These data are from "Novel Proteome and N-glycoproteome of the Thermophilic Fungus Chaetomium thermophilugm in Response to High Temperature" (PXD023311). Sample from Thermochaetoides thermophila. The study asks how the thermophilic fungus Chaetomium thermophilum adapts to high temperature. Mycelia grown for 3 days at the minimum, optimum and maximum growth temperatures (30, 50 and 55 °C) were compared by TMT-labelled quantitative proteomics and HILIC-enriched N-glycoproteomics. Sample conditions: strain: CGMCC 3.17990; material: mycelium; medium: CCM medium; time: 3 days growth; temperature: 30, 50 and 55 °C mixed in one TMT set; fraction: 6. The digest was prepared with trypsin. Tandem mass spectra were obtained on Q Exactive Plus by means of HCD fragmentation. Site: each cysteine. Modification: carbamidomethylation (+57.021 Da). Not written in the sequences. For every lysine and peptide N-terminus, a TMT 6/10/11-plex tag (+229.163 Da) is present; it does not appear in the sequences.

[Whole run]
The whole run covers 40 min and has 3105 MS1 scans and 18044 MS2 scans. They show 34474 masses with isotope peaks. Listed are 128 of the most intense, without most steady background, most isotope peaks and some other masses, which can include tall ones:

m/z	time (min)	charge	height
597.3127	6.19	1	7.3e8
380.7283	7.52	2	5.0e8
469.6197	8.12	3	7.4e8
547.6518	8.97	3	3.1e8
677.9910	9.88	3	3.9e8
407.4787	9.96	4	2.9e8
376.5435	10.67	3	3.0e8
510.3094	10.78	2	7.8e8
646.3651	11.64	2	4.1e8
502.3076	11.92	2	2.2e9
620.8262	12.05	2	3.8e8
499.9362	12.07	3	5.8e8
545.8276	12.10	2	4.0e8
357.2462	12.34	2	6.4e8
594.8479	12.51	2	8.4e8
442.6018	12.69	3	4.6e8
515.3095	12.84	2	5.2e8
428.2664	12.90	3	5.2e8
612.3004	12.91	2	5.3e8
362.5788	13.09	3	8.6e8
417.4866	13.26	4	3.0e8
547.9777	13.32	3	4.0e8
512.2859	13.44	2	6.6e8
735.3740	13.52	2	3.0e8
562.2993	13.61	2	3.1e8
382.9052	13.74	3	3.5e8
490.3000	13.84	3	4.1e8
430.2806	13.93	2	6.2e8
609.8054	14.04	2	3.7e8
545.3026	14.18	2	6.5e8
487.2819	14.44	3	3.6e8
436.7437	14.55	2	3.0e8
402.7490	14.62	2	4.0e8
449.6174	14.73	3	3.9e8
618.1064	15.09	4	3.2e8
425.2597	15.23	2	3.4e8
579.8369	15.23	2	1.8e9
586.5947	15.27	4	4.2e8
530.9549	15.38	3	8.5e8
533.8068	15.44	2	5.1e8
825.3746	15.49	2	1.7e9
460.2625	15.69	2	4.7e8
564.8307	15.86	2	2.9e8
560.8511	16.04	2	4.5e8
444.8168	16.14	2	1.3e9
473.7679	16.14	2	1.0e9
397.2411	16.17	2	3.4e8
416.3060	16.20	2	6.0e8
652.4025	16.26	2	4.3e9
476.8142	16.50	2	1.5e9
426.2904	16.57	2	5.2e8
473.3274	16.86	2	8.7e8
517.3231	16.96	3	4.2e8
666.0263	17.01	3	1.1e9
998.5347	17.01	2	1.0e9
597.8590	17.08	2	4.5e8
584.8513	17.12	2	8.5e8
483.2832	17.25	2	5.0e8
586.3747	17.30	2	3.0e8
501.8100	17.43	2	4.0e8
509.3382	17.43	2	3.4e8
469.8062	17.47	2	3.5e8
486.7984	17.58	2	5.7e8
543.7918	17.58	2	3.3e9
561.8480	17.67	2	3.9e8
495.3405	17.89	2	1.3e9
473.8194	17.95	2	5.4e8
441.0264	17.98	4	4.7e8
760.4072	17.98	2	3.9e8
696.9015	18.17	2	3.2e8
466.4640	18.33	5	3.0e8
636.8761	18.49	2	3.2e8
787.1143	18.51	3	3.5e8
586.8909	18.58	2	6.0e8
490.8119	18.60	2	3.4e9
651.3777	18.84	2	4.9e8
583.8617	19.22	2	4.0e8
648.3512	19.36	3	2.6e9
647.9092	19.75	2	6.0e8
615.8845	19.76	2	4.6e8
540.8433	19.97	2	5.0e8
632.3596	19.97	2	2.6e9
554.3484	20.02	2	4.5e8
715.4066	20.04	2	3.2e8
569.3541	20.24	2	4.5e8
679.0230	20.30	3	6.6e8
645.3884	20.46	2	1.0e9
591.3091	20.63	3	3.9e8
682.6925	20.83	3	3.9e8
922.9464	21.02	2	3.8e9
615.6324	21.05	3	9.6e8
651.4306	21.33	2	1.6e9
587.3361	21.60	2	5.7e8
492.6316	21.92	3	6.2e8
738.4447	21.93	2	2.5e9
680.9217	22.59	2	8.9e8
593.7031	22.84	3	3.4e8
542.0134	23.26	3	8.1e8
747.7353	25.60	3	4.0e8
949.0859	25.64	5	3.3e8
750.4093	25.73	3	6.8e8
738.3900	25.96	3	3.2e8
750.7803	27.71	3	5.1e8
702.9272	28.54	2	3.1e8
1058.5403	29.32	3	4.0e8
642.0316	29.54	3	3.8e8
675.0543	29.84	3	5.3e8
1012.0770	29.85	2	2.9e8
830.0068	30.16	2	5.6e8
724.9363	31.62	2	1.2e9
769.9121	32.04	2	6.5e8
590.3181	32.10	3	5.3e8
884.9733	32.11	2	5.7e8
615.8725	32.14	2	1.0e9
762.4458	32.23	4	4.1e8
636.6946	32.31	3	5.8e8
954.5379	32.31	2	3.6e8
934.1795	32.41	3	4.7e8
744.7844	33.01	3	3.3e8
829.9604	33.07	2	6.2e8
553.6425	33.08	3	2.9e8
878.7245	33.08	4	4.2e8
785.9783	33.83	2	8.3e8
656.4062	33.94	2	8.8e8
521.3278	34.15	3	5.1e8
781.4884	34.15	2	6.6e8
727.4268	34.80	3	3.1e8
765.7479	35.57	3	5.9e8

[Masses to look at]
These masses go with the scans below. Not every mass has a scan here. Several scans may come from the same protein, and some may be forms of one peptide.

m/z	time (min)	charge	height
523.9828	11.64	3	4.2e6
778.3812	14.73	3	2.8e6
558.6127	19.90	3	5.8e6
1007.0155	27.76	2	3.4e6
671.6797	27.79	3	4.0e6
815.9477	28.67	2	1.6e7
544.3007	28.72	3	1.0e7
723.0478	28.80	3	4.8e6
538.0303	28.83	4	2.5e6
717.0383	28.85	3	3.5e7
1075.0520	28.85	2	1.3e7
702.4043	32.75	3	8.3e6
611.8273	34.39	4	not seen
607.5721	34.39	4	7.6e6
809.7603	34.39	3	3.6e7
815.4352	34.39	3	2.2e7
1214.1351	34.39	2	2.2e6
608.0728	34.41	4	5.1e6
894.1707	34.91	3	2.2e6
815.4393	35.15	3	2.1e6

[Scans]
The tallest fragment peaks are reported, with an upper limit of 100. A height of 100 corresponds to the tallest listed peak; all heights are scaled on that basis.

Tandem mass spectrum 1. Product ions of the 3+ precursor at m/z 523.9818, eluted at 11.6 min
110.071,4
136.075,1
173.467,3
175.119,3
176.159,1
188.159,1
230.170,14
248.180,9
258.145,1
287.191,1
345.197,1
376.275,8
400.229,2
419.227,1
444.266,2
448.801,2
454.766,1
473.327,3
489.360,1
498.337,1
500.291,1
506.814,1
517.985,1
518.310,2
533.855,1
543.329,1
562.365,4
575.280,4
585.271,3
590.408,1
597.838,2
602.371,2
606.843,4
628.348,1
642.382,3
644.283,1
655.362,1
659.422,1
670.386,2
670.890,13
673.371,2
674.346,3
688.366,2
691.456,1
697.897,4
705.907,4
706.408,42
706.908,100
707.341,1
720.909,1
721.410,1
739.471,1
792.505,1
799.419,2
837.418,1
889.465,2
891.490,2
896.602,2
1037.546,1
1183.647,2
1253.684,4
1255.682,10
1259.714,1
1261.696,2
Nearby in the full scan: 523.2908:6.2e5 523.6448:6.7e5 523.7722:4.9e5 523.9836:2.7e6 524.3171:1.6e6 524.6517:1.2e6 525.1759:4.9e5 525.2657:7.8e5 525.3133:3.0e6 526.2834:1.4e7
Suggested sequence: GCGAVYKK
Posterior probability: 90%
From: Uncharacterized protein (CTHT_0060070, G0SEX8, Chaetomium thermophilum)
Assignments: 376.275: y1, 896.602: y3, 448.801: y3++, 498.337: y4++, 533.855: y5++, 562.365: y6++, 642.382: y7++, 287.191: b1, 575.280: b4, 674.346: b5, 837.418: b6, 597.838: b7++, 419.227: a2, 517.985: parent-H2O+++, 518.310: parent-NH3+++, 136.075: immonium Y, 230.170: whole tag

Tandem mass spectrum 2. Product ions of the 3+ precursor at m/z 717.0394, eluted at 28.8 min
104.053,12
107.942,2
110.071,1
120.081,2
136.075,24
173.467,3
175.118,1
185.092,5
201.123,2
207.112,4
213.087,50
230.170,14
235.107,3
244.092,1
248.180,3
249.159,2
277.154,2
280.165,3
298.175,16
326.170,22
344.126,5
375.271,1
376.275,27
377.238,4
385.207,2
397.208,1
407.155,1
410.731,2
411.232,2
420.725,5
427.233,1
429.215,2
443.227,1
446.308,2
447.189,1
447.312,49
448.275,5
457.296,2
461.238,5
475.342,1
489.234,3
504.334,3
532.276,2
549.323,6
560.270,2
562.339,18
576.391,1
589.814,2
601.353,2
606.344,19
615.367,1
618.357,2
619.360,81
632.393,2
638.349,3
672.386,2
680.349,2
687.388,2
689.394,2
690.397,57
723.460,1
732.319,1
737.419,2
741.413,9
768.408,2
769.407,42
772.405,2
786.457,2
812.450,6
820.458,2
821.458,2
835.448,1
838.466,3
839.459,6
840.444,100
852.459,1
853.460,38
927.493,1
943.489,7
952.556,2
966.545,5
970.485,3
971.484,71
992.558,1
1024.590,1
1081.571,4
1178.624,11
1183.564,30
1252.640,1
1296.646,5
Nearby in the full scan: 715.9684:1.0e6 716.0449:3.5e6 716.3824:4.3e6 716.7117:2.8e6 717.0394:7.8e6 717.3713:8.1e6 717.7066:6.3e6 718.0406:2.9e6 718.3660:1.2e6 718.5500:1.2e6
Suggested sequence: FATGYAMPDIYAGDAK
Posterior probability: 99%
From: Cellobiose dehydrogenase-like protein (CTHT_0022390, G0S434, Chaetomium thermophilum)
Assignments: 376.275: y1, 447.312: y2, 562.339: y3, 619.360: y4, 690.397: y5, 853.460: y6, 427.233: y6++, 966.545: y7, 1081.571: y8, 1178.624: y9, 589.814: y9++, 377.238: b1, 448.275: b2, 549.323: b3, 606.344: b4, 769.407: b5, 840.444: b6, 971.484: b7, 1183.564: b9, 1296.646: b10, 601.353: y4-H2O, 672.386: y5-H2O, 835.448: y6-H2O, 741.413: a5, 812.450: a6, 943.489: a7, 185.092: int PD-CO, 207.112: int YA-CO, 213.087: int PD, 235.107: int YA, 244.092: int AGD, 249.159: int IY-CO, 277.154: int IY, 326.170: int PDI, 344.126: int MPD, 407.155: int YAGD, 489.234: int PDIY, 560.270: int PDIYA, 104.053: immonium M, 120.081: immonium F, 136.075: immonium Y, 230.170: whole tag

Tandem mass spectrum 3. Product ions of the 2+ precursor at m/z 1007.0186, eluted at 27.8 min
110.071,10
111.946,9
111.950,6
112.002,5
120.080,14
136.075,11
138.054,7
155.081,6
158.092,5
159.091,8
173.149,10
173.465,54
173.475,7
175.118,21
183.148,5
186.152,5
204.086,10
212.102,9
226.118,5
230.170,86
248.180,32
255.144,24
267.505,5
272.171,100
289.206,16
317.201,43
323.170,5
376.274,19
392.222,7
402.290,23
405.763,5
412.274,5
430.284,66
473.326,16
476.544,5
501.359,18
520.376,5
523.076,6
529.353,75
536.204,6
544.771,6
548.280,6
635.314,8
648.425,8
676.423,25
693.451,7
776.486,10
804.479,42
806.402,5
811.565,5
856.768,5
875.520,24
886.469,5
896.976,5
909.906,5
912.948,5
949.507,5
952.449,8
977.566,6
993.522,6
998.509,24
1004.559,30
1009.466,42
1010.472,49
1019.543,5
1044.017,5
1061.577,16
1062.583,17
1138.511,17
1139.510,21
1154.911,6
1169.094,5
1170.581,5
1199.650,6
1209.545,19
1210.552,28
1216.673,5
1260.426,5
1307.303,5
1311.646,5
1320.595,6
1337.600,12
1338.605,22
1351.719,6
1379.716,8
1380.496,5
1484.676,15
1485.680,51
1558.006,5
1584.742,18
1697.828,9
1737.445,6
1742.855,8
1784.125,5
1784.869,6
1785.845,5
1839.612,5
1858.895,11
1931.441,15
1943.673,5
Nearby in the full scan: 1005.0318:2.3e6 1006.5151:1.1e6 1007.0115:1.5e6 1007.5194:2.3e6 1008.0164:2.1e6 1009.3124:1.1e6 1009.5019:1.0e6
Suggested sequence: SLVFQAEGPGYSFEPR
Posterior probability: 99%
From: Mannan endo-1,6-alpha-mannosidase (CTHT_0000200, G0RXS3, Chaetomium thermophilum)
Assignments: 175.118: y1, 272.171: y2, 548.280: y4, 635.314: y5, 952.449: y8, 1009.466: y9, 1138.511: y10, 1209.545: y11, 1337.600: y12, 1484.676: y13, 317.201: b1, 430.284: b2, 529.353: b3, 676.423: b4, 804.479: b5, 875.520: b6, 1004.559: b7, 1061.577: b8, 158.092: y1-NH3, 255.144: y2-NH3, 412.274: b2-H2O, 289.206: a1, 402.290: a2, 501.359: a3, 648.425: a4, 776.486: a5, 998.509: parent-NH3++, 155.081: int GP, 212.102: int GPG, 120.080: immonium F, 136.075: immonium Y, 230.170: whole tag, 1010.472: y9 isotope, 1062.583: b8 isotope, 1139.510: y10 isotope

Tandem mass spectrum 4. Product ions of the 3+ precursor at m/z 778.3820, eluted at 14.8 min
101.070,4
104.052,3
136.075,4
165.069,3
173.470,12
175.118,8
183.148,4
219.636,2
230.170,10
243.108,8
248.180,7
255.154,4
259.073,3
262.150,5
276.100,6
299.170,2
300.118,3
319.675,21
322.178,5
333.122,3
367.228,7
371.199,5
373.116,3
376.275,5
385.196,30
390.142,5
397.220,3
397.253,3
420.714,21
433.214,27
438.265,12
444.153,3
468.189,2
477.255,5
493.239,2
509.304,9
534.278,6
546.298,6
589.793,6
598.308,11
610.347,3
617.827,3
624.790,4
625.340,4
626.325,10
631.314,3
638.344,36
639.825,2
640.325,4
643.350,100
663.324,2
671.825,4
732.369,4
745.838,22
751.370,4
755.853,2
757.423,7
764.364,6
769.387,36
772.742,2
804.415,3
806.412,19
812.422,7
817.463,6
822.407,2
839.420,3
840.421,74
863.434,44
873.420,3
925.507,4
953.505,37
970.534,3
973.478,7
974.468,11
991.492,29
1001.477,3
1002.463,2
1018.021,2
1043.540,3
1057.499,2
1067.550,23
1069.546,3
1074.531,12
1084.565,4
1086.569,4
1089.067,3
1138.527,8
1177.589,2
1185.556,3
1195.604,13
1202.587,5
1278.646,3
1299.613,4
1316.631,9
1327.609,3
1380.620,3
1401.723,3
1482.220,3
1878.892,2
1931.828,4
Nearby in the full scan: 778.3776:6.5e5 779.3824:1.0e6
Suggested sequence: HAAEMAINQM[+15.9949]QGYPIGNSR
Posterior probability: 99%
From: RRM domain-containing protein (CTHT_0055850, G0SC42, Chaetomium thermophilum)
Assignments: 175.118: y1, 262.150: y2, 433.214: y4, 546.298: y5, 643.350: y6, 322.178: y6++, 806.412: y7, 863.434: y8, 991.492: y9, 1138.527: y10, 1380.620: y12, 367.228: b1, 438.265: b2, 219.636: b2++, 509.304: b3, 255.154: b3++, 638.344: b4, 319.675: b4++, 769.387: b5, 385.196: b5++, 840.421: b6, 420.714: b6++, 953.505: b7, 477.255: b7++, 1067.550: b8, 534.278: b8++, 1195.604: b9, 598.308: b9++, 671.825: b10++, 764.364: b12++, 625.340: y6-H2O, 626.325: y6-NH3, 973.478: y9-H2O, 974.468: y9-NH3, 1074.531: y10-CH4SO, 1202.587: y11-CH4SO, 624.790: y11-H2O++, 1316.631: y12-CH4SO, 751.370: b5-H2O, 822.407: b6-H2O, 1177.589: b9-H2O, 589.793: b9-NH3++, 1278.646: b10-CH4SO, 755.853: b12-NH3++, 610.347: a4, 812.422: a6, 925.507: a7, 243.108: int NQ, 276.100: int QM[+15.9949], 299.170: int AIN, 333.122: int M[+15.9949]QG, 390.142: int NQM[+15.9949], 101.070: immonium Q, 104.052: immonium M, 136.075: immonium Y, 230.170: whole tag

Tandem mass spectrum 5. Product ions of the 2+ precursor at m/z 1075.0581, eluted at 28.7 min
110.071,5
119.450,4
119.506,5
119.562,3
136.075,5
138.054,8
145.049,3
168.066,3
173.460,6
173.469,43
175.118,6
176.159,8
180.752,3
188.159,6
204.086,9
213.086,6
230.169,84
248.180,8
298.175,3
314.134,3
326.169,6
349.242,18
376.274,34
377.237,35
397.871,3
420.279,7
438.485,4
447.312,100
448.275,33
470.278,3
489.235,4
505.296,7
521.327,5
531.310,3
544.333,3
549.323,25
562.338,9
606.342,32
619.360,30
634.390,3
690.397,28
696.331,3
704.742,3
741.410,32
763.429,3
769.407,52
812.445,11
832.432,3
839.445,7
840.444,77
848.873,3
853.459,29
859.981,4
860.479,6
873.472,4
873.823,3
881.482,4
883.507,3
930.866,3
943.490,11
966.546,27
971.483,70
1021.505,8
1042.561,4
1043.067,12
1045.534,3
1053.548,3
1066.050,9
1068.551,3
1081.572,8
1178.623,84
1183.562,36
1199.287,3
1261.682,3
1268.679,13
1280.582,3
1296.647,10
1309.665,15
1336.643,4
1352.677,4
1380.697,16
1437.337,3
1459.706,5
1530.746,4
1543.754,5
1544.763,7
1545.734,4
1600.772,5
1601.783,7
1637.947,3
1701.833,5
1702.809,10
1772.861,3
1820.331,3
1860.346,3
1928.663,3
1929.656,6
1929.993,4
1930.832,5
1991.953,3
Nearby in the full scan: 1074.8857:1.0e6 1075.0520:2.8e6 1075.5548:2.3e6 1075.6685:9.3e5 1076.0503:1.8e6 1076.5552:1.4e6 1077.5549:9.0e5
The same neutral mass as scan 2, in a different charge state and at about the same time. Recurring here: that scan's y2, y3, y4, y5, y6, y7, y8 and y9.
Suggested sequence: FATGYAMPDIYAGDAK
Posterior probability: 99%
From: Cellobiose dehydrogenase-like protein (CTHT_0022390, G0S434, Chaetomium thermophilum)
Assignments: 376.274: y1, 447.312: y2, 562.338: y3, 619.360: y4, 690.397: y5, 853.459: y6, 966.546: y7, 1081.572: y8, 1178.623: y9, 1309.665: y10, 1380.697: y11, 1543.754: y12, 1600.772: y13, 1701.833: y14, 1772.861: y15, 377.237: b1, 448.275: b2, 549.323: b3, 606.342: b4, 769.407: b5, 840.444: b6, 971.483: b7, 1183.562: b9, 1296.647: b10, 1459.706: b11, 1530.746: b12, 1702.809: b14, 544.333: y3-H2O, 531.310: b3-H2O, 349.242: a1, 420.279: a2, 521.327: a3, 741.410: a5, 812.445: a6, 943.490: a7, 1066.050: parent-H2O++, 213.086: int PD, 326.169: int PDI, 489.235: int PDIY, 136.075: immonium Y, 230.169: whole tag, 1544.763: y12 isotope, 1601.783: y13 isotope

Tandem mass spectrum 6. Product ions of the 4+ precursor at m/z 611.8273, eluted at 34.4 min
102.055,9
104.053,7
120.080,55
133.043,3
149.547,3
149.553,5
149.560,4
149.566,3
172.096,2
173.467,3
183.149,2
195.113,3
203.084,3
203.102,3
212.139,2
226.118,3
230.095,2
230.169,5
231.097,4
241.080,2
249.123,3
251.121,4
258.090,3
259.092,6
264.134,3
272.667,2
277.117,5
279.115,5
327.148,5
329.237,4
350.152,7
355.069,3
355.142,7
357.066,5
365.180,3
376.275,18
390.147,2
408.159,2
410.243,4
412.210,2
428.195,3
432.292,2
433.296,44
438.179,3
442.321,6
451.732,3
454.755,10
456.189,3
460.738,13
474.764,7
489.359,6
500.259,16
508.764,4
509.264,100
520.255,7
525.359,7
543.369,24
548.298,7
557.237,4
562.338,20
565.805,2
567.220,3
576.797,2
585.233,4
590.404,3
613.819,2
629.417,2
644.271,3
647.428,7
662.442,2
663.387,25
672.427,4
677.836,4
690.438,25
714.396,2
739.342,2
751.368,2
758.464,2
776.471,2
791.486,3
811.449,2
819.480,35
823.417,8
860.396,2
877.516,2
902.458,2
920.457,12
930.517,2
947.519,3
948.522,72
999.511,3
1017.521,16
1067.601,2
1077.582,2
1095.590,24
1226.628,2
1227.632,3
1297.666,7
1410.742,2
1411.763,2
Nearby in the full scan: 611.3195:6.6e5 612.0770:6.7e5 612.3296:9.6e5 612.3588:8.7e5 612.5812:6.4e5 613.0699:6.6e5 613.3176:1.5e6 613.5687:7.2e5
Suggested sequence: VLTFEEFM[+15.9949]AIPPCTEGK with an M+1 precursor
Posterior probability: 90%
From: Uncharacterized protein (CTHT_0060070, G0SEX8, Chaetomium thermophilum)
Assignments: 376.275: y1, 433.296: y2, 562.338: y3, 663.387: y4, 823.417: y5, 412.210: y5++, 460.738: y6++, 1017.521: y7, 509.264: y7++, 565.805: y8++, 329.237: b1, 442.321: b2, 543.369: b3, 690.438: b4, 819.480: b5, 948.522: b6, 1095.590: b7, 272.667: y3-H2O++, 902.458: y6-H2O, 451.732: y6-H2O++, 999.511: y7-H2O, 500.259: y7-H2O++, 525.359: b3-H2O, 672.427: b4-H2O, 930.517: b6-H2O, 1077.582: b7-H2O, 662.442: a4, 791.486: a5, 1067.601: a7, 195.113: int PP, 203.102: int TE-CO, 230.095: int PC-CO, 231.097: int TE, 241.080: int EE-H2O, 249.123: int TF, 258.090: int PC, 259.092: int EE, 277.117: int FE, 355.142: int PPC, 456.189: int PPCT, 585.233: int PPCTE, 102.055: immonium E, 104.053: immonium M, 120.080: immonium F, 133.043: immonium C(cam), 230.169: whole tag

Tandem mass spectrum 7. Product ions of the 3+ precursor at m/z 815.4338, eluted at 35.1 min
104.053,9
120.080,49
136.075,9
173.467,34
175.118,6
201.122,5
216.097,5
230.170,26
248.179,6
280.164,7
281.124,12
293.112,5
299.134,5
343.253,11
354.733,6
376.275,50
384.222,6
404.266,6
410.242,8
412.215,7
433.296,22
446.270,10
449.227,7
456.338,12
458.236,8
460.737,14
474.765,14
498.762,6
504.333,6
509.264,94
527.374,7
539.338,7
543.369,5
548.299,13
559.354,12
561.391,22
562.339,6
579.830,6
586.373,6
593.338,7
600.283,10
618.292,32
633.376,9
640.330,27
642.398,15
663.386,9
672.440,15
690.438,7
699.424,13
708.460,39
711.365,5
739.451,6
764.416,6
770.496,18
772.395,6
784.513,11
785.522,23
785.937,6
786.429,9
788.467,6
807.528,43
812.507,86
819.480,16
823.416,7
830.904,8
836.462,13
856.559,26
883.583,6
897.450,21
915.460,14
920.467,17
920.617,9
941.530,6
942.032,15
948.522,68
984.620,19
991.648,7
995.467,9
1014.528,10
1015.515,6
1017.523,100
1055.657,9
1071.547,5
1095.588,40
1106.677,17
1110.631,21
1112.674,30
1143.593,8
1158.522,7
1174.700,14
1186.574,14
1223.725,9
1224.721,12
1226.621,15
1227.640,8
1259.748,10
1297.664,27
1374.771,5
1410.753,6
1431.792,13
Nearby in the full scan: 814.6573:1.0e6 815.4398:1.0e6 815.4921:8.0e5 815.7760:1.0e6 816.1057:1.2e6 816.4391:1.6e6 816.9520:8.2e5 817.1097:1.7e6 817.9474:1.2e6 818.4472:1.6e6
Suggested sequence: VLTFEEFM[+15.9949]AIPPCTEGK with an M+1 precursor
Posterior probability: 90%
From: Uncharacterized protein (CTHT_0060070, G0SEX8, Chaetomium thermophilum)
Assignments: 376.275: y1, 433.296: y2, 562.339: y3, 663.386: y4, 823.416: y5, 412.215: y5++, 920.467: y6, 460.737: y6++, 1017.523: y7, 509.264: y7++, 543.369: b3, 690.438: b4, 819.480: b5, 948.522: b6, 1095.588: b7, 104.053: immonium M, 120.080: immonium F, 230.170: whole tag

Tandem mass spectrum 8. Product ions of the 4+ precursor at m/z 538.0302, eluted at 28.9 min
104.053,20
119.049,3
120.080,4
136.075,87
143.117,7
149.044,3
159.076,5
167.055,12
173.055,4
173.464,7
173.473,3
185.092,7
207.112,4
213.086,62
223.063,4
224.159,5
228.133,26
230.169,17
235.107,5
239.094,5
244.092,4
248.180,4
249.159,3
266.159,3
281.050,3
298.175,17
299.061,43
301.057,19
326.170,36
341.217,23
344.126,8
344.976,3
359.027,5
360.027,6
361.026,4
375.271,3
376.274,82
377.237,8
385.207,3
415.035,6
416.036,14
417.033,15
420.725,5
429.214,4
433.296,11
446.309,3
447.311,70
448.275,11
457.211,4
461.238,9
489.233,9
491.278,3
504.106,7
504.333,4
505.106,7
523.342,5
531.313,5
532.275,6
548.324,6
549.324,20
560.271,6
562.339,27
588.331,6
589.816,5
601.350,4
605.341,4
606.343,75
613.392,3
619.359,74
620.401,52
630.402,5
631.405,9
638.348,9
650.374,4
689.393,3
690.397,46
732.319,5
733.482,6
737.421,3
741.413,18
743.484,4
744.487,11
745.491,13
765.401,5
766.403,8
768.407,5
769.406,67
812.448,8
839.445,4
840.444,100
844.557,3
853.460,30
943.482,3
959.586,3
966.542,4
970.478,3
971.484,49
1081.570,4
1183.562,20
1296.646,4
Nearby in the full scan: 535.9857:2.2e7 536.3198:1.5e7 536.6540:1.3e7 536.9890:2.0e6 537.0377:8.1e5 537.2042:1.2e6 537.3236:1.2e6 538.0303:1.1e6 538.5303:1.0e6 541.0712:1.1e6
The same neutral mass as scan 2, in a different charge state and at about the same time. The peaks in common include scan 2's y2, y3, y4, y5, y6, y7, y8 and y9++.
Suggested sequence: FATGYAMPDIYAGDAK
Posterior probability: 99%
From: Cellobiose dehydrogenase-like protein (CTHT_0022390, G0S434, Chaetomium thermophilum)
Assignments: 376.274: y1, 447.311: y2, 224.159: y2++, 562.339: y3, 619.359: y4, 690.397: y5, 853.460: y6, 966.542: y7, 1081.570: y8, 589.816: y9++, 377.237: b1, 448.275: b2, 549.324: b3, 606.343: b4, 769.406: b5, 840.444: b6, 971.484: b7, 1183.562: b9, 1296.646: b10, 601.350: y4-H2O, 531.313: b3-H2O, 588.331: b4-H2O, 741.413: a5, 812.448: a6, 943.482: a7, 159.076: int TG, 173.055: int GD, 185.092: int PD-CO, 207.112: int YA-CO, 213.086: int PD, 235.107: int YA, 244.092: int AGD, 326.170: int PDI, 344.126: int MPD, 457.211: int MPDI, 489.233: int PDIY, 560.271: int PDIYA, 104.053: immonium M, 120.080: immonium F, 136.075: immonium Y, 230.169: whole tag

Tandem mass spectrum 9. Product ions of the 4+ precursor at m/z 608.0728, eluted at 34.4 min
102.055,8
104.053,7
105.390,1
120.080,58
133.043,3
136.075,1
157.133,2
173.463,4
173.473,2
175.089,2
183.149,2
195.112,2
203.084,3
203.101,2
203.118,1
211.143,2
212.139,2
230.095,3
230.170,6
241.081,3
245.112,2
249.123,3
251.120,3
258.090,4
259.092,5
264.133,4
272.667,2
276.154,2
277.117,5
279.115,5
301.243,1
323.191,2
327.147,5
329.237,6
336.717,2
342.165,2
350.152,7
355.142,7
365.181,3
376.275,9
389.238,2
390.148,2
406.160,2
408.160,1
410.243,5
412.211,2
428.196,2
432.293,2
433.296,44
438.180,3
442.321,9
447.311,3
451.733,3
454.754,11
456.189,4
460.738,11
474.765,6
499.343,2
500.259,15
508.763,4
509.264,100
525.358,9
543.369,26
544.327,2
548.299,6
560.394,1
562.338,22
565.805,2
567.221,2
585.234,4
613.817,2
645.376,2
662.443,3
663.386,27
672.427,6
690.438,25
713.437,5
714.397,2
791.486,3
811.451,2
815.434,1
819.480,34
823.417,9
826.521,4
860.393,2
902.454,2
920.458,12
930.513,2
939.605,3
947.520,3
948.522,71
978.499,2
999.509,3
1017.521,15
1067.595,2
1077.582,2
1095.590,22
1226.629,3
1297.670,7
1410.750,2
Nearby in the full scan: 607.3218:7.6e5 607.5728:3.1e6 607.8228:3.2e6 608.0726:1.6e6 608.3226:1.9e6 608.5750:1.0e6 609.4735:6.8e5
Suggested sequence: VLTFEEFMAIPPCTEGK with an M+2 precursor
Posterior probability: 99%
From: Uncharacterized protein (CTHT_0060070, G0SEX8, Chaetomium thermophilum)
Assignments: 376.275: y1, 433.296: y2, 562.338: y3, 663.386: y4, 823.417: y5, 412.211: y5++, 460.738: y6++, 1017.521: y7, 509.264: y7++, 565.805: y8++, 329.237: b1, 442.321: b2, 543.369: b3, 690.438: b4, 819.480: b5, 948.522: b6, 1095.590: b7, 1226.629: b8, 1297.670: b9, 1410.750: b10, 544.327: y3-H2O, 272.667: y3-H2O++, 645.376: y4-H2O, 323.191: y4-H2O++, 902.454: y6-H2O, 451.733: y6-H2O++, 999.509: y7-H2O, 500.259: y7-H2O++, 525.358: b3-H2O, 672.427: b4-H2O, 930.513: b6-H2O, 1077.582: b7-H2O, 301.243: a1, 662.443: a4, 791.486: a5, 1067.595: a7, 175.089: int MA-CO, 183.149: int IP-CO, 195.112: int PP, 203.084: int MA, 211.143: int IP, 230.095: int PC-CO, 241.081: int EE-H2O, 249.123: int TF, 251.120: int FM-CO, 258.090: int PC, 259.092: int EE, 277.117: int FE, 279.115: int FM, 350.152: int FMA, 355.142: int PPC, 390.148: int EFM-H2O, 406.160: int FEE, 408.160: int EFM, 456.189: int PPCT, 585.234: int PPCTE, 102.055: immonium E, 104.053: immonium M, 120.080: immonium F, 133.043: immonium C(cam), 230.170: whole tag

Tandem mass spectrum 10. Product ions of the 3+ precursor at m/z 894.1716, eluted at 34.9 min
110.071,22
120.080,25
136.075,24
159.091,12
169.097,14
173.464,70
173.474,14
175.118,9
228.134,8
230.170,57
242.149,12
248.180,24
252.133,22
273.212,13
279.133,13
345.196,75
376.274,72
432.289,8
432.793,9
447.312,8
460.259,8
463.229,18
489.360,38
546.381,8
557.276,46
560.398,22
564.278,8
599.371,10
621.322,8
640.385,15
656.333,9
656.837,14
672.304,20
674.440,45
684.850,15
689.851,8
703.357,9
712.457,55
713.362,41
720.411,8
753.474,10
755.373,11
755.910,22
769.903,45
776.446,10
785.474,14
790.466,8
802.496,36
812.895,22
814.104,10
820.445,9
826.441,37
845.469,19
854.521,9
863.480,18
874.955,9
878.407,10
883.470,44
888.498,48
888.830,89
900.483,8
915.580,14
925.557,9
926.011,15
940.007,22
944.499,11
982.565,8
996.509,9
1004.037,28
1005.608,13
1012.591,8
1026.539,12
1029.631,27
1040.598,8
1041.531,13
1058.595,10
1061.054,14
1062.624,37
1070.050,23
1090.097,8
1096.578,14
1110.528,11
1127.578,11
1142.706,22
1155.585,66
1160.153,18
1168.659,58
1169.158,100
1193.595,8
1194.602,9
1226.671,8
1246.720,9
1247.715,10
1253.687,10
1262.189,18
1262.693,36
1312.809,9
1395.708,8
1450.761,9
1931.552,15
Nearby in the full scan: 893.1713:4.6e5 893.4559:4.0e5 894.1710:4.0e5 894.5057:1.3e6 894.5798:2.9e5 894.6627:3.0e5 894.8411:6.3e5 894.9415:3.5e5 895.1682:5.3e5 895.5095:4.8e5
Suggested sequence: DPN[+0.9840]DREAVIQGIINLQNALK
Posterior probability: 99%
From: Cellobiose dehydrogenase-like protein (CTHT_0022390, G0S434, Chaetomium thermophilum)
Assignments: 376.274: y1, 489.360: y2, 560.398: y3, 674.440: y4, 802.496: y5, 915.580: y6, 1029.631: y7, 1142.706: y8, 1312.809: y10, 1062.624: y17++, 1168.659: y19++, 345.196: b1, 557.276: b3, 672.304: b4, 564.278: b8++, 684.850: b10++, 713.362: b11++, 769.903: b12++, 826.441: b13++, 883.470: b14++, 940.007: b15++, 1004.037: b16++, 1061.054: b17++, 1096.578: b18++, 785.474: y5-NH3, 1012.591: y7-NH3, 1160.153: y19-NH3++, 1110.528: b8-NH3, 874.955: b14-NH3++, 888.498: parent-NH3+++, 228.134: int IN, 242.149: int IQ, 230.170: whole tag, 888.830: parent-NH3+++ isotope, 1169.158: y19++ isotope

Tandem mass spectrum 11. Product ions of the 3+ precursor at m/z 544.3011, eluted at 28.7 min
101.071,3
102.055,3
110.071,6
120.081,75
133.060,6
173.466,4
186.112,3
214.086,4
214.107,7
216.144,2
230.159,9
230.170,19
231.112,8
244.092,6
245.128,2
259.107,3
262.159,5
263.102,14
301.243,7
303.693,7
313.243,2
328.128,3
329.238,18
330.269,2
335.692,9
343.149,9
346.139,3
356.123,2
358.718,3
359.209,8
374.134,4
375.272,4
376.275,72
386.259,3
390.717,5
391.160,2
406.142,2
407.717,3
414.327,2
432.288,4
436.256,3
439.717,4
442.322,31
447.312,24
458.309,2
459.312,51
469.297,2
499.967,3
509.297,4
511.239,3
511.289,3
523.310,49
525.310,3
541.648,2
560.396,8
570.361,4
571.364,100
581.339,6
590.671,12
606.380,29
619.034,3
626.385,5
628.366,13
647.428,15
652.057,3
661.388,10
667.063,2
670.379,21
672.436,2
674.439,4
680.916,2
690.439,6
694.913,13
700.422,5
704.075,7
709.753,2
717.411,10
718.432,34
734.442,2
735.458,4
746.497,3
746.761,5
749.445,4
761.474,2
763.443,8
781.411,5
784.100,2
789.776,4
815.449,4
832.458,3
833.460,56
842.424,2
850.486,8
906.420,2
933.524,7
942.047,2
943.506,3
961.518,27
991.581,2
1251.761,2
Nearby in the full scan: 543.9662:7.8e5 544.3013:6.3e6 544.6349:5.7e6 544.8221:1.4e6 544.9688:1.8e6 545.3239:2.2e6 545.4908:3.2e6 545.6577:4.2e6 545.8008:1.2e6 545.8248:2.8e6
Suggested sequence: VLEFDQFM[+15.9949]K
Posterior probability: 99%
From: Uncharacterized protein (CTHT_0060070, G0SEX8, Chaetomium thermophilum)
Assignments: 376.275: y1, 523.310: y2, 262.159: y2++, 670.379: y3, 335.692: y3++, 329.238: b1, 442.322: b2, 571.364: b3, 718.432: b4, 833.460: b5, 961.518: b6, 459.312: y2-CH4SO, 230.159: y2-CH4SO++, 606.380: y3-CH4SO, 303.693: y3-CH4SO++, 734.442: y4-CH4SO, 781.411: y4-NH3, 700.422: b4-H2O, 815.449: b5-H2O, 943.506: b6-H2O, 301.243: a1, 414.327: a2, 690.439: a4, 933.524: a6, 244.092: int DQ, 263.102: int FD, 391.160: int FDQ, 101.071: immonium Q, 102.055: immonium E, 120.081: immonium F, 230.170: whole tag

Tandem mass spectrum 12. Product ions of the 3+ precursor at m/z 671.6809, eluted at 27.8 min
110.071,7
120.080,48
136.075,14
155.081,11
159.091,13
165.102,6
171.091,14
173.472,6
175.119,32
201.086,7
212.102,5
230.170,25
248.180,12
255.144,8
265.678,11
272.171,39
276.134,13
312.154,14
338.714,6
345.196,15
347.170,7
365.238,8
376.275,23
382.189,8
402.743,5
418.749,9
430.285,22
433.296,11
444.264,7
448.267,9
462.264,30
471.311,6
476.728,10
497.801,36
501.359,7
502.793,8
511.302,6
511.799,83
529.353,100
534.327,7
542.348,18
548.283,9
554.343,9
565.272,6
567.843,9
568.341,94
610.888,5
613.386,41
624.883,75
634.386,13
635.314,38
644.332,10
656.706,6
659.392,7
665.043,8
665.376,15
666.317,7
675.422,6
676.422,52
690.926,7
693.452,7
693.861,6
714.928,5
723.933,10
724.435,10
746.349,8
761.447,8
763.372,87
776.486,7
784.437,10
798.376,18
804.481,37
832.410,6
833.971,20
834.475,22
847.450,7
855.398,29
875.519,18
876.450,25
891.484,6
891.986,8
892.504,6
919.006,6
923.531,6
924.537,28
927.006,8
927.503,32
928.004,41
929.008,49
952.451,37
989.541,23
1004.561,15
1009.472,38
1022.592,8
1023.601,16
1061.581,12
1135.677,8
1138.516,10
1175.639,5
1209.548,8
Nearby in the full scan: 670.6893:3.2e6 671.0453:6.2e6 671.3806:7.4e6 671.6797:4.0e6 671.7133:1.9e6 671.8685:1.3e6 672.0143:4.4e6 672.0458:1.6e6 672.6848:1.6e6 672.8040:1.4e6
Same neutral mass as scan 3, at another charge and at about the same time. Shared peaks include that scan's y1, y2, y4, y5, y8, y9, y10 and y11.
Suggested sequence: SLVFQAEGPGYSFEPR
Posterior probability: 99%
From: Mannan endo-1,6-alpha-mannosidase (CTHT_0000200, G0RXS3, Chaetomium thermophilum)
Assignments: 175.119: y1, 272.171: y2, 548.283: y4, 635.314: y5, 798.376: y6, 855.398: y7, 952.451: y8, 476.728: y8++, 1009.472: y9, 1138.516: y10, 1209.548: y11, 430.285: b2, 529.353: b3, 676.422: b4, 804.481: b5, 875.519: b6, 1004.561: b7, 1061.581: b8, 255.144: y2-NH3, 501.359: a3, 776.486: a5, 212.102: int GPG, 347.170: int FQA, 120.080: immonium F, 136.075: immonium Y, 230.170: whole tag

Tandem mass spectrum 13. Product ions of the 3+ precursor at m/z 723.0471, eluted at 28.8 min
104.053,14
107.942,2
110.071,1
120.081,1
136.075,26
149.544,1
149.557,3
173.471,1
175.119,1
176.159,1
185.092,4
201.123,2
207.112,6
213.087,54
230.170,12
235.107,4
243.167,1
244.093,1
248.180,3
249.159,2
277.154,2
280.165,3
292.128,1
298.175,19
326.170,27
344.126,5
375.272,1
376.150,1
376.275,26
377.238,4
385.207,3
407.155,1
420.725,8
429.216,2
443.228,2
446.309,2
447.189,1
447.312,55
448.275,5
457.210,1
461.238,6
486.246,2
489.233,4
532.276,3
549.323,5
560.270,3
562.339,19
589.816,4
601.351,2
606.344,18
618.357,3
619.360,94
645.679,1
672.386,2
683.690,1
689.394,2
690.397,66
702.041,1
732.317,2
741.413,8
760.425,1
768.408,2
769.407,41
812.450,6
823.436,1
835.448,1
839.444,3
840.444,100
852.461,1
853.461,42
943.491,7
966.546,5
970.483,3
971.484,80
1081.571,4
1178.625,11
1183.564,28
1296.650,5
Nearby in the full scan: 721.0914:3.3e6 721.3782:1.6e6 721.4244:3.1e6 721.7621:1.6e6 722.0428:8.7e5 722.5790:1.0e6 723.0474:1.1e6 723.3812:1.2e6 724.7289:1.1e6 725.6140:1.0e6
Suggested sequence: FATGYAM[+15.9949]PDIYAGDAK with an M+2 precursor
Posterior probability: 90%
From: Cellobiose dehydrogenase-like protein (CTHT_0022390, G0S434, Chaetomium thermophilum)
Assignments: 376.275: y1, 447.312: y2, 562.339: y3, 619.360: y4, 690.397: y5, 853.461: y6, 966.546: y7, 1081.571: y8, 1178.625: y9, 589.816: y9++, 377.238: b1, 448.275: b2, 549.323: b3, 606.344: b4, 769.407: b5, 840.444: b6, 601.351: y4-H2O, 672.386: y5-H2O, 835.448: y6-H2O, 741.413: a5, 812.450: a6, 185.092: int PD-CO, 207.112: int YA-CO, 213.087: int PD, 235.107: int YA, 244.093: int AGD, 249.159: int IY-CO, 277.154: int IY, 292.128: int GYA, 326.170: int PDI, 407.155: int YAGD, 489.233: int PDIY, 560.270: int PDIYA, 104.053: immonium M, 120.081: immonium F, 136.075: immonium Y, 230.170: whole tag

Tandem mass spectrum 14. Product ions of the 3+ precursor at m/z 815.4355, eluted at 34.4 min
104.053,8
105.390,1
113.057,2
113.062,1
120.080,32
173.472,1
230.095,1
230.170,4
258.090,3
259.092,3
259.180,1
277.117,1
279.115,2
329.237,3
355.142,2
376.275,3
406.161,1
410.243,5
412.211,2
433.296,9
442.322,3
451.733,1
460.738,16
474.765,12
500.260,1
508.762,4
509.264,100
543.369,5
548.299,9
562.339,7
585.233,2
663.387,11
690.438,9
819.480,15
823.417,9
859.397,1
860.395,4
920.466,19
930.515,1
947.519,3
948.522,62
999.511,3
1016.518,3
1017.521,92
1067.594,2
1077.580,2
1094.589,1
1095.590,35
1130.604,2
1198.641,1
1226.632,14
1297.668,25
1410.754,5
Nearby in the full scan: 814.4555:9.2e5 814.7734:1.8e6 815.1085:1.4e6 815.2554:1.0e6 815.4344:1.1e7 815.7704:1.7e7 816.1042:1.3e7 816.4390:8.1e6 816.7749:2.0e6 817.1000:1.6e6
Suggested sequence: VLTFEEFM[+15.9949]AIPPCTEGK with an M+1 precursor
Posterior probability: 90%
From: Uncharacterized protein (CTHT_0060070, G0SEX8, Chaetomium thermophilum)
Assignments: 376.275: y1, 433.296: y2, 562.339: y3, 663.387: y4, 823.417: y5, 412.211: y5++, 920.466: y6, 460.738: y6++, 1017.521: y7, 509.264: y7++, 1130.604: y8, 329.237: b1, 442.322: b2, 543.369: b3, 690.438: b4, 819.480: b5, 948.522: b6, 1095.590: b7, 451.733: y6-H2O++, 999.511: y7-H2O, 500.260: y7-H2O++, 930.515: b6-H2O, 1077.580: b7-H2O, 1067.594: a7, 230.095: int PC-CO, 258.090: int PC, 259.092: int EE, 277.117: int FE, 355.142: int PPC, 406.161: int FEE, 585.233: int PPCTE, 104.053: immonium M, 120.080: immonium F, 230.170: whole tag

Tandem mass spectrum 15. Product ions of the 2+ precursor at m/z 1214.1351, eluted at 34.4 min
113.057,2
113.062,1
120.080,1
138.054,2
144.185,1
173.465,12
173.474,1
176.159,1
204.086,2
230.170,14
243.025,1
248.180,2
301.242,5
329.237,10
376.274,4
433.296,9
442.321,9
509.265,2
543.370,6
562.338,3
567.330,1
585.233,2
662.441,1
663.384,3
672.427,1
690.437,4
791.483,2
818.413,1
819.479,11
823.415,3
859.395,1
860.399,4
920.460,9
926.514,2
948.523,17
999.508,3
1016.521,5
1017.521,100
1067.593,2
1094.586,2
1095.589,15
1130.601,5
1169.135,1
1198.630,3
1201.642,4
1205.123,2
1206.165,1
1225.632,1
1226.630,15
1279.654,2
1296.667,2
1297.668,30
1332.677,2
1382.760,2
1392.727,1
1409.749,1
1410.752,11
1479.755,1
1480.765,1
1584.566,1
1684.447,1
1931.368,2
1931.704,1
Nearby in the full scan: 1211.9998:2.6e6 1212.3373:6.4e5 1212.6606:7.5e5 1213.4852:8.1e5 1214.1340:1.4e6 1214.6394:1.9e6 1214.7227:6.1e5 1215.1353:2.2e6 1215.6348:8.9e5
Suggested sequence: VLTFEEFMAIPPCTEGK
Posterior probability: 99%
From: Uncharacterized protein (CTHT_0060070, G0SEX8, Chaetomium thermophilum)
Assignments: 376.274: y1, 433.296: y2, 562.338: y3, 663.384: y4, 823.415: y5, 920.460: y6, 1017.521: y7, 1130.601: y8, 1201.642: y9, 1332.677: y10, 1479.755: y11, 329.237: b1, 442.321: b2, 543.370: b3, 690.437: b4, 819.479: b5, 948.523: b6, 1095.589: b7, 1226.630: b8, 1297.668: b9, 1410.752: b10, 999.508: y7-H2O, 672.427: b4-H2O, 1279.654: b9-H2O, 1392.727: b10-H2O, 301.242: a1, 662.441: a4, 791.483: a5, 1067.593: a7, 1198.630: a8, 1382.760: a10, 1205.123: parent-H2O++, 585.233: int PPCTE, 120.080: immonium F, 230.170: whole tag, 1480.765: y11 isotope

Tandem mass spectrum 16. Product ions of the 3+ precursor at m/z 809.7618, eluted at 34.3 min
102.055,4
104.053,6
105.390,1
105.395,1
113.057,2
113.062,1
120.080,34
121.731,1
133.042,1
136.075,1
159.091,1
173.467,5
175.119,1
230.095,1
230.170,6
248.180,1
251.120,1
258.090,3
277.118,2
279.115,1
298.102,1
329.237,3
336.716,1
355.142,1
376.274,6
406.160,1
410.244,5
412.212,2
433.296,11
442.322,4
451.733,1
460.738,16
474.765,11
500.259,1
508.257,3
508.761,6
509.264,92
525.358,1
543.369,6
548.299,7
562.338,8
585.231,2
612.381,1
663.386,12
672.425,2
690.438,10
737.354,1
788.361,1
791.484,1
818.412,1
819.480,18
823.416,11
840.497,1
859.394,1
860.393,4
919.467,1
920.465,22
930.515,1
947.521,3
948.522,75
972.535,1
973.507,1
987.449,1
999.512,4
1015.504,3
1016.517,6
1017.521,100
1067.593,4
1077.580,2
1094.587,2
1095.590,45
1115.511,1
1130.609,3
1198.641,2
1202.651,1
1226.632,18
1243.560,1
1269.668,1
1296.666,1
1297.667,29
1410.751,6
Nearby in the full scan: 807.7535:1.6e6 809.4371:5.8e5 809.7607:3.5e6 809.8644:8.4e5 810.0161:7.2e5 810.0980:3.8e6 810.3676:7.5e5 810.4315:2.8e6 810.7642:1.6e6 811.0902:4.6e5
Same neutral mass as scan 15, at another charge and at about the same time. The peaks in common include scan 15's y1, y2, y3, y4, y5, y6, y7 and y8.
Suggested sequence: VLTFEEFMAIPPCTEGK
Posterior probability: 99%
From: Uncharacterized protein (CTHT_0060070, G0SEX8, Chaetomium thermophilum)
Assignments: 376.274: y1, 433.296: y2, 562.338: y3, 663.386: y4, 823.416: y5, 412.212: y5++, 920.465: y6, 460.738: y6++, 1017.521: y7, 509.264: y7++, 1130.609: y8, 329.237: b1, 442.322: b2, 543.369: b3, 690.438: b4, 819.480: b5, 948.522: b6, 1095.590: b7, 1226.632: b8, 1297.667: b9, 1410.751: b10, 451.733: y6-H2O++, 999.512: y7-H2O, 500.259: y7-H2O++, 525.358: b3-H2O, 672.425: b4-H2O, 930.515: b6-H2O, 1077.580: b7-H2O, 791.484: a5, 1067.593: a7, 1198.641: a8, 1269.668: a9, 230.095: int PC-CO, 251.120: int FM-CO, 258.090: int PC, 277.118: int FE, 279.115: int FM, 355.142: int PPC, 406.160: int FEE, 585.231: int PPCTE, 102.055: immonium E, 104.053: immonium M, 120.080: immonium F, 133.042: immonium C(cam), 230.170: whole tag

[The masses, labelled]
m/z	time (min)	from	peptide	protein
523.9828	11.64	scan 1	GCGAVYKK	Uncharacterized protein (G0SEX8)
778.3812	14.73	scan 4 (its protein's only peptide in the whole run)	HAAEMAINQM[+15.9949]QGYPIGNSR	RRM domain-containing protein (G0SC42) (rests on one peptide)
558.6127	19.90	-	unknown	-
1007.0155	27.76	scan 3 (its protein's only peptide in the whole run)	SLVFQAEGPGYSFEPR	Mannan endo-1,6-alpha-mannosidase (G0RXS3) (rests on one peptide)
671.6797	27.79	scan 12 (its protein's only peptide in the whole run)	SLVFQAEGPGYSFEPR	Mannan endo-1,6-alpha-mannosidase (G0RXS3) (rests on one peptide)
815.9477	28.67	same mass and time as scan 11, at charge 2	VLEFDQFM[+15.9949]K	Uncharacterized protein (G0SEX8)
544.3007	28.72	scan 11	VLEFDQFM[+15.9949]K	Uncharacterized protein (G0SEX8)
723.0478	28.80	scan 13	FATGYAM[+15.9949]PDIYAGDAK with an M+2 precursor	Cellobiose dehydrogenase-like protein (G0S434)
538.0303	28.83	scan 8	FATGYAMPDIYAGDAK	Cellobiose dehydrogenase-like protein (G0S434)
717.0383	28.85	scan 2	FATGYAMPDIYAGDAK	Cellobiose dehydrogenase-like protein (G0S434)
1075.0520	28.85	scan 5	FATGYAMPDIYAGDAK	Cellobiose dehydrogenase-like protein (G0S434)
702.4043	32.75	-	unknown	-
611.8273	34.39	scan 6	VLTFEEFM[+15.9949]AIPPCTEGK with an M+1 precursor	Uncharacterized protein (G0SEX8)
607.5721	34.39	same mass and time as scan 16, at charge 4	VLTFEEFMAIPPCTEGK	Uncharacterized protein (G0SEX8)
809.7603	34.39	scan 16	VLTFEEFMAIPPCTEGK	Uncharacterized protein (G0SEX8)
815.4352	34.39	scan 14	VLTFEEFM[+15.9949]AIPPCTEGK with an M+1 precursor	Uncharacterized protein (G0SEX8)
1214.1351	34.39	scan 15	VLTFEEFMAIPPCTEGK	Uncharacterized protein (G0SEX8)
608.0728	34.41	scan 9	VLTFEEFMAIPPCTEGK with an M+2 precursor	Uncharacterized protein (G0SEX8)
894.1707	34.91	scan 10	DPN[+0.9840]DREAVIQGIINLQNALK	Cellobiose dehydrogenase-like protein (G0S434)
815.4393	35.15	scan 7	VLTFEEFM[+15.9949]AIPPCTEGK with an M+1 precursor	Uncharacterized protein (G0SEX8)

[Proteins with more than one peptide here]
- Scans 1, 6, 7, 9, 11, 14, 15 and 16: 3 peptides of Uncharacterized protein (CTHT_0060070, G0SEX8, Chaetomium thermophilum). These scans cover residues 62-78, 151-158 and 190-198 of its 339 residues.
- Scans 2, 5, 8, 10 and 13: 2 peptides of Cellobiose dehydrogenase-like protein (CTHT_0022390, G0S434, Chaetomium thermophilum). These scans cover residues 118-133 and 671-690 of its 832 residues.